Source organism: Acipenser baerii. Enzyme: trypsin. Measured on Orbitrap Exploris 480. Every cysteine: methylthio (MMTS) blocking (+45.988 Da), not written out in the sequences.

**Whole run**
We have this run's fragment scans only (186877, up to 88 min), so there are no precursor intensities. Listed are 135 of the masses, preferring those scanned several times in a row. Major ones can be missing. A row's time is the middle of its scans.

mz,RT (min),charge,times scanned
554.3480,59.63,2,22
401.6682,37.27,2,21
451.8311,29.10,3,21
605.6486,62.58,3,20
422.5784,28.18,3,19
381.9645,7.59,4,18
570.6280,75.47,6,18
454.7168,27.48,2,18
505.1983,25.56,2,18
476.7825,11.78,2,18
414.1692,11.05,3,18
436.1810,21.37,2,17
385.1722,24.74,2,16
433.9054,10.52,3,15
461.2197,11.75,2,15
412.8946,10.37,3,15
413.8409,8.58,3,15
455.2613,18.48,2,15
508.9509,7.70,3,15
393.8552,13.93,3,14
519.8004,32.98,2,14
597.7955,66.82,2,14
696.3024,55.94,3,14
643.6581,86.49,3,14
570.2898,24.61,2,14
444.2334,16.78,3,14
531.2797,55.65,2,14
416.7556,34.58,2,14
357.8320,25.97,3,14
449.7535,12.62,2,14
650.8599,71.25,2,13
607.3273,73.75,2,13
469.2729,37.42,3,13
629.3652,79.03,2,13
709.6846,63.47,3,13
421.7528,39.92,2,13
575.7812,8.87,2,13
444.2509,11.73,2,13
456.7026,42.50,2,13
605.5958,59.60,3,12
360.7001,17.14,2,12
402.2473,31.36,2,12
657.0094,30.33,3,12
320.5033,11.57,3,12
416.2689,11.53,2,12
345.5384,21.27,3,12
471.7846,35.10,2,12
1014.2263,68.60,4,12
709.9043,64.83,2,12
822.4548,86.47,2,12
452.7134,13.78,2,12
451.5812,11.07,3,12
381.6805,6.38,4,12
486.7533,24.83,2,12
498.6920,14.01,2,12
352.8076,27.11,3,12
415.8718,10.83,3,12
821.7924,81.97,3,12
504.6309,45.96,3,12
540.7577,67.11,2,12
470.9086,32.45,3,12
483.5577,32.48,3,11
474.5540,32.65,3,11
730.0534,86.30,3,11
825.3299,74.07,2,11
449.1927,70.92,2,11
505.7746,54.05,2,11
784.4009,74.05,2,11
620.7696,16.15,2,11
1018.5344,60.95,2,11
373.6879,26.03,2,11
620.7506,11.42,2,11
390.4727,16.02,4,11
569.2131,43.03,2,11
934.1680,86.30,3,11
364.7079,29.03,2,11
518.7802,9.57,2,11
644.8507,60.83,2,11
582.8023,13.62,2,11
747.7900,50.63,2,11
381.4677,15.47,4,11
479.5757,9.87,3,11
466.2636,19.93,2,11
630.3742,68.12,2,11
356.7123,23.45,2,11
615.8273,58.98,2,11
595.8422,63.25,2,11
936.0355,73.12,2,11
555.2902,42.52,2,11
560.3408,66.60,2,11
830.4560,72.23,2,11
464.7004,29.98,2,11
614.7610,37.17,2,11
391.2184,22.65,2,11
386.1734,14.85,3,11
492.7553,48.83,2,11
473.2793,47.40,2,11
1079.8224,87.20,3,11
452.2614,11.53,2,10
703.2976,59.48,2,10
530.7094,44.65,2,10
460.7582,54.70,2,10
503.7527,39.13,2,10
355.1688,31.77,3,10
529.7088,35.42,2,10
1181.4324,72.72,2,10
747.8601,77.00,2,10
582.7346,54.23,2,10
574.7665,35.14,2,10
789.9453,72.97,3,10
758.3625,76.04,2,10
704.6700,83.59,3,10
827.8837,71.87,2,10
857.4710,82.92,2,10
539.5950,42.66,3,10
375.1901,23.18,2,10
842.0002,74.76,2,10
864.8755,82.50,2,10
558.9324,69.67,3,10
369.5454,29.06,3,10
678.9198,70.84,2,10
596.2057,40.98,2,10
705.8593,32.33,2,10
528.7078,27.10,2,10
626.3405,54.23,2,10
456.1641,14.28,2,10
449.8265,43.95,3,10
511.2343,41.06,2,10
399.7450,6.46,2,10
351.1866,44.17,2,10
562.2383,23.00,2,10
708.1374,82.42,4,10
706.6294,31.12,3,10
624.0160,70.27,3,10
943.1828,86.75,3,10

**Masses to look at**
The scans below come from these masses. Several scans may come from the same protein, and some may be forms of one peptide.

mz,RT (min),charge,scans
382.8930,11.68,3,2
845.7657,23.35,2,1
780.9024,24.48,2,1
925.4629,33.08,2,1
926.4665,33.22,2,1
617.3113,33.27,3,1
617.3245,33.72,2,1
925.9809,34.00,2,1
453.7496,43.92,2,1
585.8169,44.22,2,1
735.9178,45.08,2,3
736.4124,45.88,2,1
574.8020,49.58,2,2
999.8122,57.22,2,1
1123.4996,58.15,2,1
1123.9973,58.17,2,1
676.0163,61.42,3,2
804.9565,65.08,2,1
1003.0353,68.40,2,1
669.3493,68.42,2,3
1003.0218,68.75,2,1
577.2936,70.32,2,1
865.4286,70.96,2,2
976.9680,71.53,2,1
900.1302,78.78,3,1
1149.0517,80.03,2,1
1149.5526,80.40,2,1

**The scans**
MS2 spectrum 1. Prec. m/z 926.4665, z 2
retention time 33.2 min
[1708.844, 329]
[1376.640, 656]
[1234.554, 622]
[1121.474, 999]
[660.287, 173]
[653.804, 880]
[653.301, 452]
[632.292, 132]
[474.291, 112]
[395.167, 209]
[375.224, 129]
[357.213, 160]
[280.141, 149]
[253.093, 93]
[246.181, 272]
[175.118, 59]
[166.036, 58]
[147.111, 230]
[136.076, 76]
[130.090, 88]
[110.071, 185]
Match: AAHDAGHFNAEIAAVEVK with an M+2 precursor
Estimated confidence: 0.99
Ion assignments: b11 at 1121.474, b13++ isotope at 653.804, b14 at 1376.640, b12 at 1234.554, b13++ at 653.301, y2 at 246.181, y1 at 147.111, b4 at 395.167, imm H at 110.071, b7 at 660.287, y3-H2O at 357.213, b3 at 280.141, a7 at 632.292, y3 at 375.224, y4 at 474.291, int(HD) at 253.093

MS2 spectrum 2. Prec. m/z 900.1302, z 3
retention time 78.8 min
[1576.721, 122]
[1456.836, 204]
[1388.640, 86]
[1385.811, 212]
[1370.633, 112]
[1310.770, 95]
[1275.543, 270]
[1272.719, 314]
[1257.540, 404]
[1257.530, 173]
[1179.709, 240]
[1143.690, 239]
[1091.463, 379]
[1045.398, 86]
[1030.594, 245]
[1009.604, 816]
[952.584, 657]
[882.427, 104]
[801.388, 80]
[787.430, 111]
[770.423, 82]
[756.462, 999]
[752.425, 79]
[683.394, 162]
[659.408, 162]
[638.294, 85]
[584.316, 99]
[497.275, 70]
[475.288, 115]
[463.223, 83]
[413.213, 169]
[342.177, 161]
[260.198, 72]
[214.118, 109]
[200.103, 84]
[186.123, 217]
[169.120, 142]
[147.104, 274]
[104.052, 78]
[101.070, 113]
Match: IVAYHVSGCDPSIMGIGPVPAISGALK
Estimated confidence: 0.99
Ion assignments: y8 at 756.462, y11 at 1009.604, y10 at 952.584, b12-H2O at 1257.540, b10 at 1091.463, b12 at 1275.543, y13 at 1179.709, y7 at 659.408, b6 at 683.394, b15 at 1576.721, y5 at 475.288, b13-H2O at 1370.633, b5 at 584.316, y14 at 1310.770, b13 at 1388.640, b7 at 770.423, imm M at 104.052, y2 at 260.198, int(PAISGA) at 497.275

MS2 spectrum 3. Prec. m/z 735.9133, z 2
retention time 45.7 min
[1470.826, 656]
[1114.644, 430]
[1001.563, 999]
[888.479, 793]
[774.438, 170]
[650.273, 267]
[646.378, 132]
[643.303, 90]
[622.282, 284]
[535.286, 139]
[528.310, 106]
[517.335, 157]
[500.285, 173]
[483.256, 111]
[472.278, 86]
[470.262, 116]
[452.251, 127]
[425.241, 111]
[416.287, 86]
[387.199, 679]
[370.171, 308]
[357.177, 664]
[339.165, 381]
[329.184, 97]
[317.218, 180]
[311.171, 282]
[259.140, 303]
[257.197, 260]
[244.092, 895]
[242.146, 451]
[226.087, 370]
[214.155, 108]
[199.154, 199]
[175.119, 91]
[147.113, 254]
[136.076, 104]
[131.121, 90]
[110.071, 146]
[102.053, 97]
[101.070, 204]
Match: ENLLLNQETVAVK
Estimated confidence: 0.99
Ion assignments: y9 at 1001.563, b2 at 244.092, y8 at 888.479, b3 at 357.177, parent at 1470.826, y10 at 1114.644, b3-H2O at 339.165, y1 at 147.113, imm Q at 101.070, y3 at 317.218, y7 at 774.438, y5 at 517.335, y6 at 646.378, b4-H2O at 452.251, b4 at 470.262, a3 at 329.184, y4 at 416.287

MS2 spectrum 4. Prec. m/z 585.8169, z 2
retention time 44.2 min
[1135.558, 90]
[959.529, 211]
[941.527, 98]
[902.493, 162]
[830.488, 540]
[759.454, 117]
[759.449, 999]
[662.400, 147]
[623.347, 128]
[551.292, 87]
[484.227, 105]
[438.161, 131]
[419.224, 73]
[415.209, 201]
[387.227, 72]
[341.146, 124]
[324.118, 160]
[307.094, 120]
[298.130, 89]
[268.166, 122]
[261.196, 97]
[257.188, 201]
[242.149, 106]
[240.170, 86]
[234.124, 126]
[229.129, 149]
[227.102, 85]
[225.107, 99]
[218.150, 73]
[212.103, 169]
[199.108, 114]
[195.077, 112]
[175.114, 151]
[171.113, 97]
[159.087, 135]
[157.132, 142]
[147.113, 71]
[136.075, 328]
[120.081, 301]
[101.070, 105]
Match: NPEAPFQVIR
Estimated confidence: 0.90
Ion assignments: y6 at 759.449, y7 at 830.488, imm F at 120.081, y8 at 959.529, b2 at 212.103, b3-NH3 at 324.118, y5 at 662.400, b3 at 341.146, int(PE-CO) at 199.108, b2-NH3 at 195.077, imm Q at 101.070, y8-H2O at 941.527, int(PE) at 227.102

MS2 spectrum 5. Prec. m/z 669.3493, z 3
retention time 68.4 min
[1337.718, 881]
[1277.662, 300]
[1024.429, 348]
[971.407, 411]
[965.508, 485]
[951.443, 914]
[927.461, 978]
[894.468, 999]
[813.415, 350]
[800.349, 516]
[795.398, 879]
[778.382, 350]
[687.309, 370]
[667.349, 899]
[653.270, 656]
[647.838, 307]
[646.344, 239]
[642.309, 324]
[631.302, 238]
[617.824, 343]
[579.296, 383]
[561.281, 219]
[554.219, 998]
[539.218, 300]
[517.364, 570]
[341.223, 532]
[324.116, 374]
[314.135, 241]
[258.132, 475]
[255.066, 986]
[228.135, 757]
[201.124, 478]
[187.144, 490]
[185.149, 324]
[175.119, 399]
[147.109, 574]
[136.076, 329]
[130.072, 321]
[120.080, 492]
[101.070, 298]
Match: LPMGITAENLAVQYEISR with an M+1 precursor
Estimated confidence: 0.60
Not ruled out: IPMGITAENLAVQYEISR with an M+1 precursor - 0.30
The sequence fits with Ile and with Leu.
Ion assignments (first sequence): y7 at 894.468, b9 at 927.461, y5 at 667.349, y6 at 795.398, y8 at 965.508, y1 at 175.119, b8 at 813.415, y6-NH3 at 778.382, imm Y at 136.076, imm Q at 101.070

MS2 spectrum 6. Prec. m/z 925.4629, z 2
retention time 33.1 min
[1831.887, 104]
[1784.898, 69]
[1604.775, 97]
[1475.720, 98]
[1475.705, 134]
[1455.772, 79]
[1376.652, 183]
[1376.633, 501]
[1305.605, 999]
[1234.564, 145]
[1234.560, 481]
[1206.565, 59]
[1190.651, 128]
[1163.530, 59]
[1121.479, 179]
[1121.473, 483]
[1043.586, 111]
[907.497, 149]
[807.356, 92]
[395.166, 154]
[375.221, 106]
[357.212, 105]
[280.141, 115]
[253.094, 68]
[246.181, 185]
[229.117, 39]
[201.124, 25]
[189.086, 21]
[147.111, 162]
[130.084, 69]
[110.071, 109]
Match: AAHDAGHFNAEIAAVEVK
Estimated confidence: 0.99
Ion assignments: b13 at 1305.605, b14 at 1376.633, b11 at 1121.473, b12 at 1234.560, y2 at 246.181, y1 at 147.111, b4 at 395.166, b15 at 1475.705, y11 at 1190.651, b3 at 280.141, y10 at 1043.586, imm H at 110.071, y3 at 375.221, y3-H2O at 357.212, b16 at 1604.775, b8 at 807.356, y14 at 1455.772, y1-NH3 at 130.084, int(HD) at 253.094, a12 at 1206.565, int(VE) at 229.117, int(VE-CO) at 201.124

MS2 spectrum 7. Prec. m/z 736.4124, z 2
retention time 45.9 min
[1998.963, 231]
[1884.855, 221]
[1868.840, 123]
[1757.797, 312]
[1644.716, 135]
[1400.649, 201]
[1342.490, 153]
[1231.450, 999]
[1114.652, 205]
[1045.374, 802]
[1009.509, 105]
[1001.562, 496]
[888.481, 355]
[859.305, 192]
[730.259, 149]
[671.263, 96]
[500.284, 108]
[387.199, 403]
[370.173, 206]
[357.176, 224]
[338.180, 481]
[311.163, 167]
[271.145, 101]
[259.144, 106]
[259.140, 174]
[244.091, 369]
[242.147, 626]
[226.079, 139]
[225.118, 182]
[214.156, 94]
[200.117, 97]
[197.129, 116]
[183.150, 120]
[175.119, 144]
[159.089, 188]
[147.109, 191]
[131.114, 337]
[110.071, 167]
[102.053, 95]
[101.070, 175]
Match: ENLLLNQETVAVK with an M+1 precursor
Estimated confidence: 0.85
Ion assignments: y9 at 1001.562, b2 at 244.091, y8 at 888.481, b3 at 357.176, y10 at 1114.652, imm Q at 101.070, b2-H2O at 226.079

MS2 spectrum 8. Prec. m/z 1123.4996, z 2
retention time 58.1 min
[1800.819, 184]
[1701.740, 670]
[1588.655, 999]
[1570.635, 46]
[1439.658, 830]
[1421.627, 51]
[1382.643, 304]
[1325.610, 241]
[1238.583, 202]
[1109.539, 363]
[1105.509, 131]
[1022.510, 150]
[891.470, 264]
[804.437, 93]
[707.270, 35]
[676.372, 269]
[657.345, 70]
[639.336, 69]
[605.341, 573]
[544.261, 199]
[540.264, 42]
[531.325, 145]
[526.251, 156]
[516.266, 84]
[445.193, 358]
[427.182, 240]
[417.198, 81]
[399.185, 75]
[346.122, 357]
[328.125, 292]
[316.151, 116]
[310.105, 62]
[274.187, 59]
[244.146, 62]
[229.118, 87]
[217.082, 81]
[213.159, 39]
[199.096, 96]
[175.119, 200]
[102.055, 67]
Match: ESEVVLCGGSESMSQAPYAVR with an M+1 precursor
Estimated confidence: 0.99
Ion assignments: y15 at 1588.655, y14 at 1439.658, y16 at 1701.740, y5 at 605.341, y10 at 1109.539, b4 at 445.193, b3 at 346.122, y13 at 1382.643, y6 at 676.372, y8 at 891.470, y12 at 1325.610, b4-H2O at 427.182, y11 at 1238.583, y1 at 175.119, b5 at 544.261, y17 at 1800.819, b5-H2O at 526.251, y9 at 1022.510, int(SEV) at 316.151, y7 at 804.437, int(EV) at 229.118, a5 at 516.266, b2 at 217.082, a4 at 417.198, b6 at 657.345, b6-H2O at 639.336, a1 at 102.055, y2 at 274.187, y15-H2O at 1570.635, int(VL) at 213.159

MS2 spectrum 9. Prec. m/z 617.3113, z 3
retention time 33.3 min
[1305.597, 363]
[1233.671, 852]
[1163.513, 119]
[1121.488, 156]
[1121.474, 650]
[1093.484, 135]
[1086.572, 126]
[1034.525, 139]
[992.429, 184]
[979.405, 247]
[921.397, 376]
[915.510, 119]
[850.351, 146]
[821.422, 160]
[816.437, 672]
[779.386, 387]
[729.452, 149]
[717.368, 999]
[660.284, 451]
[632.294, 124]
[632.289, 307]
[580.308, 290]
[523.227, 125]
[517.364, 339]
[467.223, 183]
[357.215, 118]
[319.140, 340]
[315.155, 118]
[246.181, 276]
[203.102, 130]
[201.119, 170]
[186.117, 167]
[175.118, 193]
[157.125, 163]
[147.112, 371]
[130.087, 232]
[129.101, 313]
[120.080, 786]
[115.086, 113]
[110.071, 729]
Same neutral mass as scan 6, in a different charge state and at about the same time. Recurring here: scan 6's b11, b13, y1 and y2.
Match: AAHDAGHFNAEIAAVEVK
Estimated confidence: 0.90
Ion assignments: imm F at 120.080, imm H at 110.071, b11 at 1121.474, b7 at 660.284, b9 at 921.397, y1 at 147.112, b13 at 1305.597, y1-H2O at 129.101, a7 at 632.289, y2 at 246.181, y1-NH3 at 130.087, b10 at 992.429, y7 at 729.452, a11 at 1093.484, b6 at 523.227, y3-H2O at 357.215, a2 at 115.086
Probably co-isolated: FGNVVHLYER (2+), giving y1 at 175.118, b3 at 319.140, y3 at 467.223, y4 at 580.308, y5 at 717.368, y6 at 816.437, y7 at 915.510, y9 at 1086.572

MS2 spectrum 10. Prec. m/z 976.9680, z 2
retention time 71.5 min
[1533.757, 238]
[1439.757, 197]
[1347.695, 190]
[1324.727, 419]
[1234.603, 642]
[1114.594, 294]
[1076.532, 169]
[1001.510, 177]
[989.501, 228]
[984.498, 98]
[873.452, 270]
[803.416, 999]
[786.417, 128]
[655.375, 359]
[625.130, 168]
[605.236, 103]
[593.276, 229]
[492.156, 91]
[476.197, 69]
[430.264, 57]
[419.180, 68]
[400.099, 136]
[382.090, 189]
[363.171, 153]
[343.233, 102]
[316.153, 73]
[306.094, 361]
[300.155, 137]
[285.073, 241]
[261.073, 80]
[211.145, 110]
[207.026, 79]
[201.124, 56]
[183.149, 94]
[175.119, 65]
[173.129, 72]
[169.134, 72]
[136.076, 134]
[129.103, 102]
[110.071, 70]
Match: CGVIGEIGTSWPITESEK with an M+1 precursor
Estimated confidence: 0.90
Ion assignments: y7 at 803.416, y11 at 1234.603, b3 at 306.094, y16++ at 873.452, y14 at 1533.757, y5 at 593.276, y8 at 989.501, y12 at 1347.695, y9 at 1076.532, int(IGE) at 300.155, int(PI) at 211.145, b6 at 605.236, y1-H2O at 129.103, int(PI-CO) at 183.149, b2 at 207.026, b5 at 476.197, b4 at 419.180

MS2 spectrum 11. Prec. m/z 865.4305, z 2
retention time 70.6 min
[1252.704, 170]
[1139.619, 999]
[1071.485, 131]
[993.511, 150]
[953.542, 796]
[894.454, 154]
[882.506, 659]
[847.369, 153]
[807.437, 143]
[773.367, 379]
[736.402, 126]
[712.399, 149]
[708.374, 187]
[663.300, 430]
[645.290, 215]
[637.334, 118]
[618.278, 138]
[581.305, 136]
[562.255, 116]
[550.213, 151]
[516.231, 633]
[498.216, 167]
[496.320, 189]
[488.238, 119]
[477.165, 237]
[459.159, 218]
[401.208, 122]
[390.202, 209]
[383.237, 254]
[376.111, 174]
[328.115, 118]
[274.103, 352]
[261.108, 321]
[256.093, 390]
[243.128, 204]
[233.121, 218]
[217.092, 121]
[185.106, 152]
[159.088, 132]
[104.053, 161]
Match: MEDTLWAGLTDLHVK with an M+1 precursor
Estimated confidence: 0.90
Ion assignments: y10 at 1139.619, y9 at 953.542, y8 at 882.506, y3 at 383.237, b4 at 477.165, b4-H2O at 459.159, y4 at 496.320, y11 at 1252.704, imm M at 104.053, b7 at 847.369, y6 at 712.399

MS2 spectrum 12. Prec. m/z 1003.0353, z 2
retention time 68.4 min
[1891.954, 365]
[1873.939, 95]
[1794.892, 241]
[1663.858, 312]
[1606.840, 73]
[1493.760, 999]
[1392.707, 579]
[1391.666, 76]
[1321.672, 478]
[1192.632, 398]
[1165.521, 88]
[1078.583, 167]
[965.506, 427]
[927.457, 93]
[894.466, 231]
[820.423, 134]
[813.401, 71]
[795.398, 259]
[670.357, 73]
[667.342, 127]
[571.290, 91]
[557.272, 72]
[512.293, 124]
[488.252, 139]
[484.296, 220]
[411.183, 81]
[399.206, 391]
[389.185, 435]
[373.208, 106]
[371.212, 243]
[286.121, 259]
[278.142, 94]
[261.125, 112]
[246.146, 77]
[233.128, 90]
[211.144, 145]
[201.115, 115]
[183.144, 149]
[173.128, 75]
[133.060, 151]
Match: LPMGITAENLAVQYEISR
Estimated confidence: 0.60
Not ruled out: IPMGITAENLAVQYEISR - 0.30
The sequence fits with Ile and with Leu.
Ion assignments (first sequence): y13 at 1493.760, y12 at 1392.707, y11 at 1321.672, y8 at 965.506, y10 at 1192.632, b4 at 399.206, y17 at 1891.954, y15 at 1663.858, int(PMG) at 286.121, y6 at 795.398, a4 at 371.212, y16 at 1794.892, y7 at 894.466, a5 at 484.296, y9 at 1078.583, b2 at 211.144, y5 at 667.342, b5 at 512.293, y17-H2O at 1873.939, b9 at 927.457, int(PMGITA) at 571.290, y14 at 1606.840

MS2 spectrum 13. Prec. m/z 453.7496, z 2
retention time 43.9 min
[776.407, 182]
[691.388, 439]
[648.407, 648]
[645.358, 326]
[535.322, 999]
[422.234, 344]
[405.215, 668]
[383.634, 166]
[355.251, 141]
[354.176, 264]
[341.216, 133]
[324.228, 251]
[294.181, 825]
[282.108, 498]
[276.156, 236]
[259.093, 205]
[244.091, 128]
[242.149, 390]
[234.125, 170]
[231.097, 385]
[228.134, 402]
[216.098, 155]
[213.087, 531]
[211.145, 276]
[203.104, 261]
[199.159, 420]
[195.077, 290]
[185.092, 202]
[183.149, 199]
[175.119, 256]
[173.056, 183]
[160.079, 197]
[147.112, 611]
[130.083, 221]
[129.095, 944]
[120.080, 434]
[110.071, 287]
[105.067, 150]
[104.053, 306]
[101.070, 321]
Match: EELLQFK
Estimated confidence: 0.85
Ion assignments: y4 at 535.322, y2 at 294.181, y3-NH3 at 405.215, y5 at 648.407, y1 at 147.112, imm F at 120.080, a2 at 231.097, y3 at 422.234, imm Q at 101.070, b2 at 259.093

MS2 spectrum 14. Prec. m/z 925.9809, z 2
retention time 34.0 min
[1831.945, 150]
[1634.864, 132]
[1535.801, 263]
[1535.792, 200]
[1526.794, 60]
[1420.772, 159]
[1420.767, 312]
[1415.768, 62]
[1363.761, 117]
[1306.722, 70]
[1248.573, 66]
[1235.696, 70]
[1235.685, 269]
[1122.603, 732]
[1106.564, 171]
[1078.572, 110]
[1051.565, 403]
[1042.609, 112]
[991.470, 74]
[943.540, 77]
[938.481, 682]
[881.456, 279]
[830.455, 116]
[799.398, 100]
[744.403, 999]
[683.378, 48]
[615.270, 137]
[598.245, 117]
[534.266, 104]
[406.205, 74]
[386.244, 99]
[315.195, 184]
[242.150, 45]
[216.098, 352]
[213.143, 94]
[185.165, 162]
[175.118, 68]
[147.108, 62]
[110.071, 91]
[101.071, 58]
Match: TNVN(deam)GGAIALGHPLGASGSR with an M+1 precursor
Estimated confidence: 0.90
Ion assignments: y8 at 744.403, y12 at 1122.603, y10 at 938.481, y11 at 1051.565, b2 at 216.098, y16 at 1420.767, y9 at 881.456, y13 at 1235.685, y17 at 1535.792, b12 at 1106.564, b7 at 615.270, y18 at 1634.864, b7-NH3 at 598.245, a12 at 1078.572, y6 at 534.266, b9 at 799.398, imm H at 110.071, y4 at 406.205, y14 at 1306.722, y1 at 175.118, int(GAI) at 242.150

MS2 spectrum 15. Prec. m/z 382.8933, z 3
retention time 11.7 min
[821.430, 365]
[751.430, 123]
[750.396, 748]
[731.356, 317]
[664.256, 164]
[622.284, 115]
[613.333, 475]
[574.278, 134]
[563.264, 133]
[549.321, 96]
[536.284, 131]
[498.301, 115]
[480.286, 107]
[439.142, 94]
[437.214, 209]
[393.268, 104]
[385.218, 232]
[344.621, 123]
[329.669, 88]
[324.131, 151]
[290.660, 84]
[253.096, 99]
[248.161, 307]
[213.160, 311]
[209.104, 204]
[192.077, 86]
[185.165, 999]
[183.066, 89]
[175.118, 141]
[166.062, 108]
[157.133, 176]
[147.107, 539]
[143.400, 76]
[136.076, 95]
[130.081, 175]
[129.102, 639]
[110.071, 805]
Match: IVIAHDIHTK
Estimated confidence: 0.99
Ion assignments: a2 at 185.165, imm H at 110.071, y6 at 750.396, y1-H2O at 129.102, y5 at 613.333, y7 at 821.430, b2 at 213.160, y2 at 248.161, y3 at 385.218, int(IAHD) at 437.214, int(AH) at 209.104, int(AHD) at 324.131, y4 at 498.301

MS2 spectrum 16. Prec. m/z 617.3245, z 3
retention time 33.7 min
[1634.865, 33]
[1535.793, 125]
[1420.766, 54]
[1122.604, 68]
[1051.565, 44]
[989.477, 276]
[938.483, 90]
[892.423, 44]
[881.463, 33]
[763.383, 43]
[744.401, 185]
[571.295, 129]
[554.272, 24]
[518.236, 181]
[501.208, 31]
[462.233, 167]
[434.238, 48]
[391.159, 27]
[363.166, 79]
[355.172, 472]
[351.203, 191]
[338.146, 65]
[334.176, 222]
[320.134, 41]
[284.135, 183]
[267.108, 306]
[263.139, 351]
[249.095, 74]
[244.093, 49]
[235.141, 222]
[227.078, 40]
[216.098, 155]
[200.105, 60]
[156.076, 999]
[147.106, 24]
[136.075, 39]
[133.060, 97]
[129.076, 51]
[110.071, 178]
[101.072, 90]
Match: TNVN(deam)GGAIALGHPLGASGSR
Estimated confidence: 0.85
Ion assignments: y8 at 744.401, imm H at 110.071, b2 at 216.098, y17 at 1535.793, y10 at 938.483, y12 at 1122.604, y16 at 1420.766, y11 at 1051.565, y18 at 1634.865, y9 at 881.463

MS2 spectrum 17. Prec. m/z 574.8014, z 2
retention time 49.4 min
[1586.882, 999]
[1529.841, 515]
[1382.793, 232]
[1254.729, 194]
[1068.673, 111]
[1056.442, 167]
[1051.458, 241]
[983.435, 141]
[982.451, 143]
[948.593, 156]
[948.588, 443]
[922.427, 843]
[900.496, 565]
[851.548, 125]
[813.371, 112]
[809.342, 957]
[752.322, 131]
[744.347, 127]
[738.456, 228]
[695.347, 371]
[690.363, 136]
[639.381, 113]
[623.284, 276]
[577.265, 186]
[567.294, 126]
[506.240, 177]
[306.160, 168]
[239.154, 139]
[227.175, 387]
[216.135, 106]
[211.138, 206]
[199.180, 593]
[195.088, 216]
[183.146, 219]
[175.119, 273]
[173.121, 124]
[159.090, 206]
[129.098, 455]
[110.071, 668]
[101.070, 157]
Match: LLIGEGFEDR
Estimated confidence: 0.99
Ion assignments: y7 at 809.342, y8 at 922.427, a2 at 199.180, b2 at 227.175, y5 at 623.284, y1 at 175.119, y6 at 752.322

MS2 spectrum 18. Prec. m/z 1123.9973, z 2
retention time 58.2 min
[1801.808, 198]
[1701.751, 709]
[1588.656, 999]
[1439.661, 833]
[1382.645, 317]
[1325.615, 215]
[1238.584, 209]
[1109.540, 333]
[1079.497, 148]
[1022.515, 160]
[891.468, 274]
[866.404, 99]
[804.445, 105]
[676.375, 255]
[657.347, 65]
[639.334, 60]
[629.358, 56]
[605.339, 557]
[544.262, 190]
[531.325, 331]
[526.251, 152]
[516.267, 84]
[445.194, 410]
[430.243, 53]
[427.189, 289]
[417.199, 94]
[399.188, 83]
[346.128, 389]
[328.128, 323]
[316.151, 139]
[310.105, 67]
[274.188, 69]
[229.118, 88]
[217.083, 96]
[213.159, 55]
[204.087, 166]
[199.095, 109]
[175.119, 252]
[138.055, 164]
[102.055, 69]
Match: ESEVVLCGGSESMSQAPYAVR with an M+2 precursor
Estimated confidence: 0.99
Ion assignments: y15 at 1588.656, y14 at 1439.661, y16 at 1701.751, y5 at 605.339, b4 at 445.194, b3 at 346.128, y10 at 1109.540, y13 at 1382.645, b4-H2O at 427.189, y8 at 891.468, y6 at 676.375, y1 at 175.119, y12 at 1325.615, y11 at 1238.584, b5 at 544.262, y9 at 1022.515, b5-H2O at 526.251, int(SEV) at 316.151, y7 at 804.445, b2 at 217.083, a4 at 417.199, int(EV) at 229.118, a5 at 516.267, y2 at 274.188, a1 at 102.055, b6 at 657.347, b6-H2O at 639.334, int(VL) at 213.159

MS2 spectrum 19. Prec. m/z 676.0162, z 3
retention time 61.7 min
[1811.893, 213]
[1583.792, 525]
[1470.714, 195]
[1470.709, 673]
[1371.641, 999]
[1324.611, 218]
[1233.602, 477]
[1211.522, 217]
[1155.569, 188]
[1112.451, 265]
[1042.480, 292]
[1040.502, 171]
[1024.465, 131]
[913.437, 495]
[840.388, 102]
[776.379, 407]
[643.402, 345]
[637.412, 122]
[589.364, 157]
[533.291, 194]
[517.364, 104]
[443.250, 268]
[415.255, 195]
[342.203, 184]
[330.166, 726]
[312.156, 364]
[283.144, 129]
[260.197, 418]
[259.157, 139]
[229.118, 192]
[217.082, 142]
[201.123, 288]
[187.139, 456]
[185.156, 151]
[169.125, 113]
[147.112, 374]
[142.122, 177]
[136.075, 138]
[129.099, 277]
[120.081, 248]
Match: LTDIIVSEIEHGADGTDIK
Estimated confidence: 0.99
Ion assignments: y13 at 1371.641, b3 at 330.166, y14 at 1470.709, y15 at 1583.792, y9 at 913.437, y2 at 260.197, y8 at 776.379, y1 at 147.112, b3-H2O at 312.156, y10 at 1042.480, int(DI-CO) at 201.123, b4 at 443.250, y17 at 1811.893, a4 at 415.255, y5 at 533.291, int(DI) at 229.118, y11 at 1155.569, int(DII) at 342.203, int(TD) at 217.082, y10-H2O at 1024.465

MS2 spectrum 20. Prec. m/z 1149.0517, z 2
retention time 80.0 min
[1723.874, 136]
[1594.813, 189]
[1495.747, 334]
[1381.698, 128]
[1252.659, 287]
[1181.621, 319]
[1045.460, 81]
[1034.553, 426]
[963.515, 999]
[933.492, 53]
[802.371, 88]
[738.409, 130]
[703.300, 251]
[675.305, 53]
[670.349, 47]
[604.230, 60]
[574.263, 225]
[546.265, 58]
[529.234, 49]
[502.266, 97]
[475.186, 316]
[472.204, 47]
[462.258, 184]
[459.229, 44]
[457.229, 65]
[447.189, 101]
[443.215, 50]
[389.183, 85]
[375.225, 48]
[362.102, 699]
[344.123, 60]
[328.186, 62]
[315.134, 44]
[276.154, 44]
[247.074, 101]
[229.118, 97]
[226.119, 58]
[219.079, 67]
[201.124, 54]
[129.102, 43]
Match: DMDLVEVNEAFAPQYLSVEK
Estimated confidence: 0.99
Ion assignments: y8 at 963.515, b3 at 362.102, y9 at 1034.553, y13 at 1495.747, y10 at 1181.621, b4 at 475.186, y11 at 1252.659, b6 at 703.300, b5 at 574.263, y14 at 1594.813, y4 at 462.258, y15 at 1723.874, y6 at 738.409, y12 at 1381.698, a4 at 447.189, b2 at 247.074, int(PQYL) at 502.266, int(DL) at 229.118, b7 at 802.371, int(PQY) at 389.183, b9 at 1045.460, a2 at 219.079, int(DLVE) at 457.229, int(DLV) at 328.186, int(PQ) at 226.119, int(LS) at 201.124, a6 at 675.305, y3 at 375.225, int(EVNE) at 472.204, int(MDLV) at 459.229, y2 at 276.154, y1-H2O at 129.102

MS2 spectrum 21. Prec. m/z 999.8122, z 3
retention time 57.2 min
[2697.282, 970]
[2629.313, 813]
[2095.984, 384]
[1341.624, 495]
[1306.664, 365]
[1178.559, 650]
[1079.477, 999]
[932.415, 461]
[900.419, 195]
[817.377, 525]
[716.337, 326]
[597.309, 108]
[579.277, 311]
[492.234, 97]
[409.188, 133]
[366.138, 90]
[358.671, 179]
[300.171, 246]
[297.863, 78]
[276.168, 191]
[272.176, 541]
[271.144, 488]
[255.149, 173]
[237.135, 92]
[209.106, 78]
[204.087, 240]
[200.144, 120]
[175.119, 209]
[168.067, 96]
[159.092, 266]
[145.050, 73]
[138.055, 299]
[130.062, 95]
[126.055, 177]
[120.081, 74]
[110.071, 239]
Match: WLSQETGVHVVAGAGYYVFDTHSSETR with an M+1 precursor
Estimated confidence: 0.90
Ion assignments: y9 at 1079.477, y25 at 2697.282, y10 at 1178.559, a2 at 272.176, y7 at 817.377, y11 at 1341.624, y8 at 932.415, y19 at 2095.984, y6 at 716.337, y5 at 579.277, imm W at 159.092, b2 at 300.171, imm H at 110.071, y1 at 175.119, y2 at 276.168, y6++ at 358.671, y7++ at 409.188, y4 at 492.234, int(VH) at 237.135, imm F at 120.081

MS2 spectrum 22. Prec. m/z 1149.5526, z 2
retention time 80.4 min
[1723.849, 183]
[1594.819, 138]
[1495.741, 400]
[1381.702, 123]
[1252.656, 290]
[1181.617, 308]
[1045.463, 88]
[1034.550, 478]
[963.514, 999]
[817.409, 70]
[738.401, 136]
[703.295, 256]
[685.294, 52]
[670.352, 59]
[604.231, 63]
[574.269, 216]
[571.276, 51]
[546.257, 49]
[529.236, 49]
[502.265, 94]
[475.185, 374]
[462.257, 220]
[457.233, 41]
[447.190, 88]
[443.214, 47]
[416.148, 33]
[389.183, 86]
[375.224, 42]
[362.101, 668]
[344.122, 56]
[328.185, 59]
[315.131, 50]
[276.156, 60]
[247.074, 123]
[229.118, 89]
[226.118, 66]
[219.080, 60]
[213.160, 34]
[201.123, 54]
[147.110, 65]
Match: DMDLVEVNEAFAPQYLSVEK with an M+1 precursor
Estimated confidence: 0.99
Ion assignments: y8 at 963.514, b3 at 362.101, y9 at 1034.550, y13 at 1495.741, b4 at 475.185, y10 at 1181.617, y11 at 1252.656, b6 at 703.295, y4 at 462.257, y15 at 1723.849, y14 at 1594.819, y6 at 738.401, y12 at 1381.702, b2 at 247.074, int(PQYL) at 502.265, int(DL) at 229.118, a4 at 447.190, int(PQY) at 389.183, int(PQ) at 226.118, a2 at 219.080, y2 at 276.156, int(DLV) at 328.185, int(LS) at 201.123, int(NEA) at 315.131, y3 at 375.224, int(LV) at 213.160

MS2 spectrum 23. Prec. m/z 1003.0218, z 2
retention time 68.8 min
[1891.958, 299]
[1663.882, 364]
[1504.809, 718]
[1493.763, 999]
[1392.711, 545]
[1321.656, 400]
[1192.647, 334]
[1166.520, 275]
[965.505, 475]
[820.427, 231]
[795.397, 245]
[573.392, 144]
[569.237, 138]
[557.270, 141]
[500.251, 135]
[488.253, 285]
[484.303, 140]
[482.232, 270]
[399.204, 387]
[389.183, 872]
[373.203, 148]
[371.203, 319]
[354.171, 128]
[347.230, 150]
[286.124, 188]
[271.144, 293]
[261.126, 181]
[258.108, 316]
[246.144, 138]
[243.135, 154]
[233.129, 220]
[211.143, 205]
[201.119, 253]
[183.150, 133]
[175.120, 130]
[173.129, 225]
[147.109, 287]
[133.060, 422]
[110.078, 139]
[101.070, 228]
Match: LPMGITAENLAVQYEISR
Estimated confidence: 0.99
Ion assignments: y13 at 1493.763, y12 at 1392.711, y8 at 965.505, y11 at 1321.656, b4 at 399.204, y15 at 1663.882, y10 at 1192.647, y17 at 1891.958, y6 at 795.397, imm Q at 101.070, b2 at 211.143, int(PMG) at 286.124, int(PMGIT) at 500.251, a2 at 183.150, y1 at 175.120

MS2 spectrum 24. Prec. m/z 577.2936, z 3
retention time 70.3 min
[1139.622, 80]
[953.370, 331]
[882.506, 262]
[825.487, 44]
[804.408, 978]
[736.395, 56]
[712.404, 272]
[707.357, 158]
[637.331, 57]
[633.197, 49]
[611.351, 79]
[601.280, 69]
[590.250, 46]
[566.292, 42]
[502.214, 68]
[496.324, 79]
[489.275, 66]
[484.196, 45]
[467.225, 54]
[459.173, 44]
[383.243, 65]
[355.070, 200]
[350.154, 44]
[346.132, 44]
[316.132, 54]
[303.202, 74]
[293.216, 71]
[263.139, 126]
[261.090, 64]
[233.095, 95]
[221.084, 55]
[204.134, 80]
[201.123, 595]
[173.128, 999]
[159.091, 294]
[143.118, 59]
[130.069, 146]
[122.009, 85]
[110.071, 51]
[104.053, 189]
Match: MEDTLWAGLTDLHVK with an M+1 precursor
Estimated confidence: 0.99
Ion assignments: imm W at 159.091, y6 at 712.404, y8 at 882.506, imm M at 104.053, a2 at 233.095, y10 at 1139.622, y4 at 496.324, y5 at 611.351, y3 at 383.243, b2 at 261.090, int(TDLH) at 467.225, imm H at 110.071, b5 at 590.250, y7 at 825.487

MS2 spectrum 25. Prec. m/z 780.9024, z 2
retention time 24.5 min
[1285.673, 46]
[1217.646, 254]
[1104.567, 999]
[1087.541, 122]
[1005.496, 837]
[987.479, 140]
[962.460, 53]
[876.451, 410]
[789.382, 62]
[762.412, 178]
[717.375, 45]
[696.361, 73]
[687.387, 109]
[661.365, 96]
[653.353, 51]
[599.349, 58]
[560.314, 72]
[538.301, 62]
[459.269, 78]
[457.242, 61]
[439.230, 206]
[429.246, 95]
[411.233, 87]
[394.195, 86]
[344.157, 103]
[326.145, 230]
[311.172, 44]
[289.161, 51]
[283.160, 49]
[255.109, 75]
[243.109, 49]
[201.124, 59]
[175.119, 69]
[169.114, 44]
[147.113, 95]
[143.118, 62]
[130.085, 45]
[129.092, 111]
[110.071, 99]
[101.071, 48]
Match: AGGGTIVENTTTGINR
Estimated confidence: 0.99
Ion assignments: y10 at 1104.567, y9 at 1005.496, y8 at 876.451, y11 at 1217.646, b5-H2O at 326.145, b6-H2O at 439.230, y7 at 762.412, y9-H2O at 987.479, y10-NH3 at 1087.541, b5 at 344.157, y6 at 661.365, a6 at 429.246, y4 at 459.269, y5 at 560.314, y1 at 175.119, b7-H2O at 538.301, b6 at 457.242, y2 at 289.161, b4 at 243.109, a2 at 101.071

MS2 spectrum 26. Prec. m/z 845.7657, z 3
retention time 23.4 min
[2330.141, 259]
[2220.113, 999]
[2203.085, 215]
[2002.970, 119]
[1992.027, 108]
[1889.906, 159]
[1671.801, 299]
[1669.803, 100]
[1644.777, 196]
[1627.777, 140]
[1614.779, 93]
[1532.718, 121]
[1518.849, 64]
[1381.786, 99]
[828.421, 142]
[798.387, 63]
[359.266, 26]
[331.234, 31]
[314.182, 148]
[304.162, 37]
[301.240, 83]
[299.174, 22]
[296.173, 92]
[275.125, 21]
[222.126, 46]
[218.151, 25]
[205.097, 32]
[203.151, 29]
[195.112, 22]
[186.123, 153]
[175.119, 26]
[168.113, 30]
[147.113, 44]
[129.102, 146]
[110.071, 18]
Match: GKQPMTQDEHPRPQTTLEQLAK with an M+2 precursor
Estimated confidence: 0.90
Ion assignments: y19 at 2220.113, y20-H2O at 2330.141, b19 at 2203.085, b2 at 186.123, b3 at 314.182, y1-H2O at 129.102, y17 at 1992.027, y12 at 1381.786, b3-H2O at 296.173, y13 at 1518.849, y1 at 147.113, y3 at 331.234, b2-H2O at 168.113, y2 at 218.151, imm H at 110.071

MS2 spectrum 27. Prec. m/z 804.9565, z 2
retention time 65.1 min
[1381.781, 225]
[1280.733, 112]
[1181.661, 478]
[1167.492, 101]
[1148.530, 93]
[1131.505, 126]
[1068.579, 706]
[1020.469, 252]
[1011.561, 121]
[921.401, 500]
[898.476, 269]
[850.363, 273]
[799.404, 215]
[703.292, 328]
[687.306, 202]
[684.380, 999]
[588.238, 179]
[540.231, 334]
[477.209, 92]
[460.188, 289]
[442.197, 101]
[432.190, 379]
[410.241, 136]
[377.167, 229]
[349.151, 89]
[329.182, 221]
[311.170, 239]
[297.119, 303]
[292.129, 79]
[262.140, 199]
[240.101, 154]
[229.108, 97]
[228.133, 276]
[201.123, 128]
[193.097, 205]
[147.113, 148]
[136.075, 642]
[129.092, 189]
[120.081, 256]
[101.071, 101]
Match: VQTVLGLVDPNQLGR
Estimated confidence: 0.99
Ion assignments: y6 at 684.380, y10 at 1068.579, y11 at 1181.661, b2 at 228.133, y8 at 898.476, b3-H2O at 311.170, y13 at 1381.781, b3 at 329.182, y7 at 799.404, b4-H2O at 410.241, y9 at 1011.561, y12 at 1280.733, imm Q at 101.071

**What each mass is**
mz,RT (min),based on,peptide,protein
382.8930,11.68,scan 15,IVIAHDIHTK,N-acetyltaurine hydrolase (A0A444UQ10)
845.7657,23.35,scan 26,GKQPMTQDEHPRPQTTLEQLAK with an M+2 precursor,Acaa2
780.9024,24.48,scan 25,AGGGTIVENTTTGINR,N-acetyltaurine hydrolase (A0A444UQ10)
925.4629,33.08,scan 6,AAHDAGHFNAEIAAVEVK,Acaa2
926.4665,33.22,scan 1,AAHDAGHFNAEIAAVEVK with an M+2 precursor,Acaa2
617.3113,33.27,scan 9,AAHDAGHFNAEIAAVEVK,Acaa2
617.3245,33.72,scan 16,TNVN(deam)GGAIALGHPLGASGSR,Acaa2
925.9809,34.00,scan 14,TNVN(deam)GGAIALGHPLGASGSR with an M+1 precursor,Acaa2
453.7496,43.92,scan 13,EELLQFK,N-acetyltaurine hydrolase (A0A444UQ10)
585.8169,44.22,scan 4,NPEAPFQVIR,a variant or close relative of N-acetyltaurine hydrolase (A0A444UQ10)
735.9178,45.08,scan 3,ENLLLNQETVAVK,N-acetyltaurine hydrolase (A0A444UQ10)
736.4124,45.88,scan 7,ENLLLNQETVAVK with an M+1 precursor,N-acetyltaurine hydrolase (A0A444UQ10)
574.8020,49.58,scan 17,LLIGEGFEDR,N-acetyltaurine hydrolase (A0A444UQ10)
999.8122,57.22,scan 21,WLSQETGVHVVAGAGYYVFDTHSSETR with an M+1 precursor,N-acetyltaurine hydrolase (A0A444UQ10)
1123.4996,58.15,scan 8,ESEVVLCGGSESMSQAPYAVR with an M+1 precursor,Acaa2
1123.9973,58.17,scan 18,ESEVVLCGGSESMSQAPYAVR with an M+2 precursor,Acaa2
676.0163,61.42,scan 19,LTDIIVSEIEHGADGTDIK,a variant or close relative of N-acetyltaurine hydrolase (A0A444UQ10)
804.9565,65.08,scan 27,VQTVLGLVDPNQLGR,N-acetyltaurine hydrolase (A0A444UQ10)
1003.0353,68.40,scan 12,LPMGITAENLAVQYEISR (I or L uncertain),Acaa2
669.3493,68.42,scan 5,LPMGITAENLAVQYEISR with an M+1 precursor (I or L uncertain),Acaa2
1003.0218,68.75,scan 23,LPMGITAENLAVQYEISR,Acaa2
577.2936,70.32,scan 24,MEDTLWAGLTDLHVK with an M+1 precursor,Acaa2
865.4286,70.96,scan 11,MEDTLWAGLTDLHVK with an M+1 precursor,Acaa2
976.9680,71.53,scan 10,CGVIGEIGTSWPITESEK with an M+1 precursor,N-acetyltaurine hydrolase (A0A444UQ10)
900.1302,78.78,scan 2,IVAYHVSGCDPSIMGIGPVPAISGALK,Acaa2
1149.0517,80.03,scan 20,DMDLVEVNEAFAPQYLSVEK,Acaa2
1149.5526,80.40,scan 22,DMDLVEVNEAFAPQYLSVEK with an M+1 precursor,Acaa2

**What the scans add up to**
- Scans 1, 2, 5, 6, 8, 9, 11, 12, 14, 16, 18, 20, 22, 23, 24 and 26: 8 peptides of 3-ketoacyl-CoA thiolase, mitochondrial isoform X1 (Acaa2, A0AAD8GKL4, Acipenser oxyrinchus). These scans cover residues 110-130, 144-176, 192-209, 213-234, 279-305, 313-332 and 341-360 of its 397 residues.
- Scans 3, 4, 7, 10, 13, 15, 17, 19, 21, 25 and 27: 10 peptides of N-acetyltaurine hydrolase (EOD39_11052, A0A444UQ10, Acipenser ruthenus) or of its close relatives.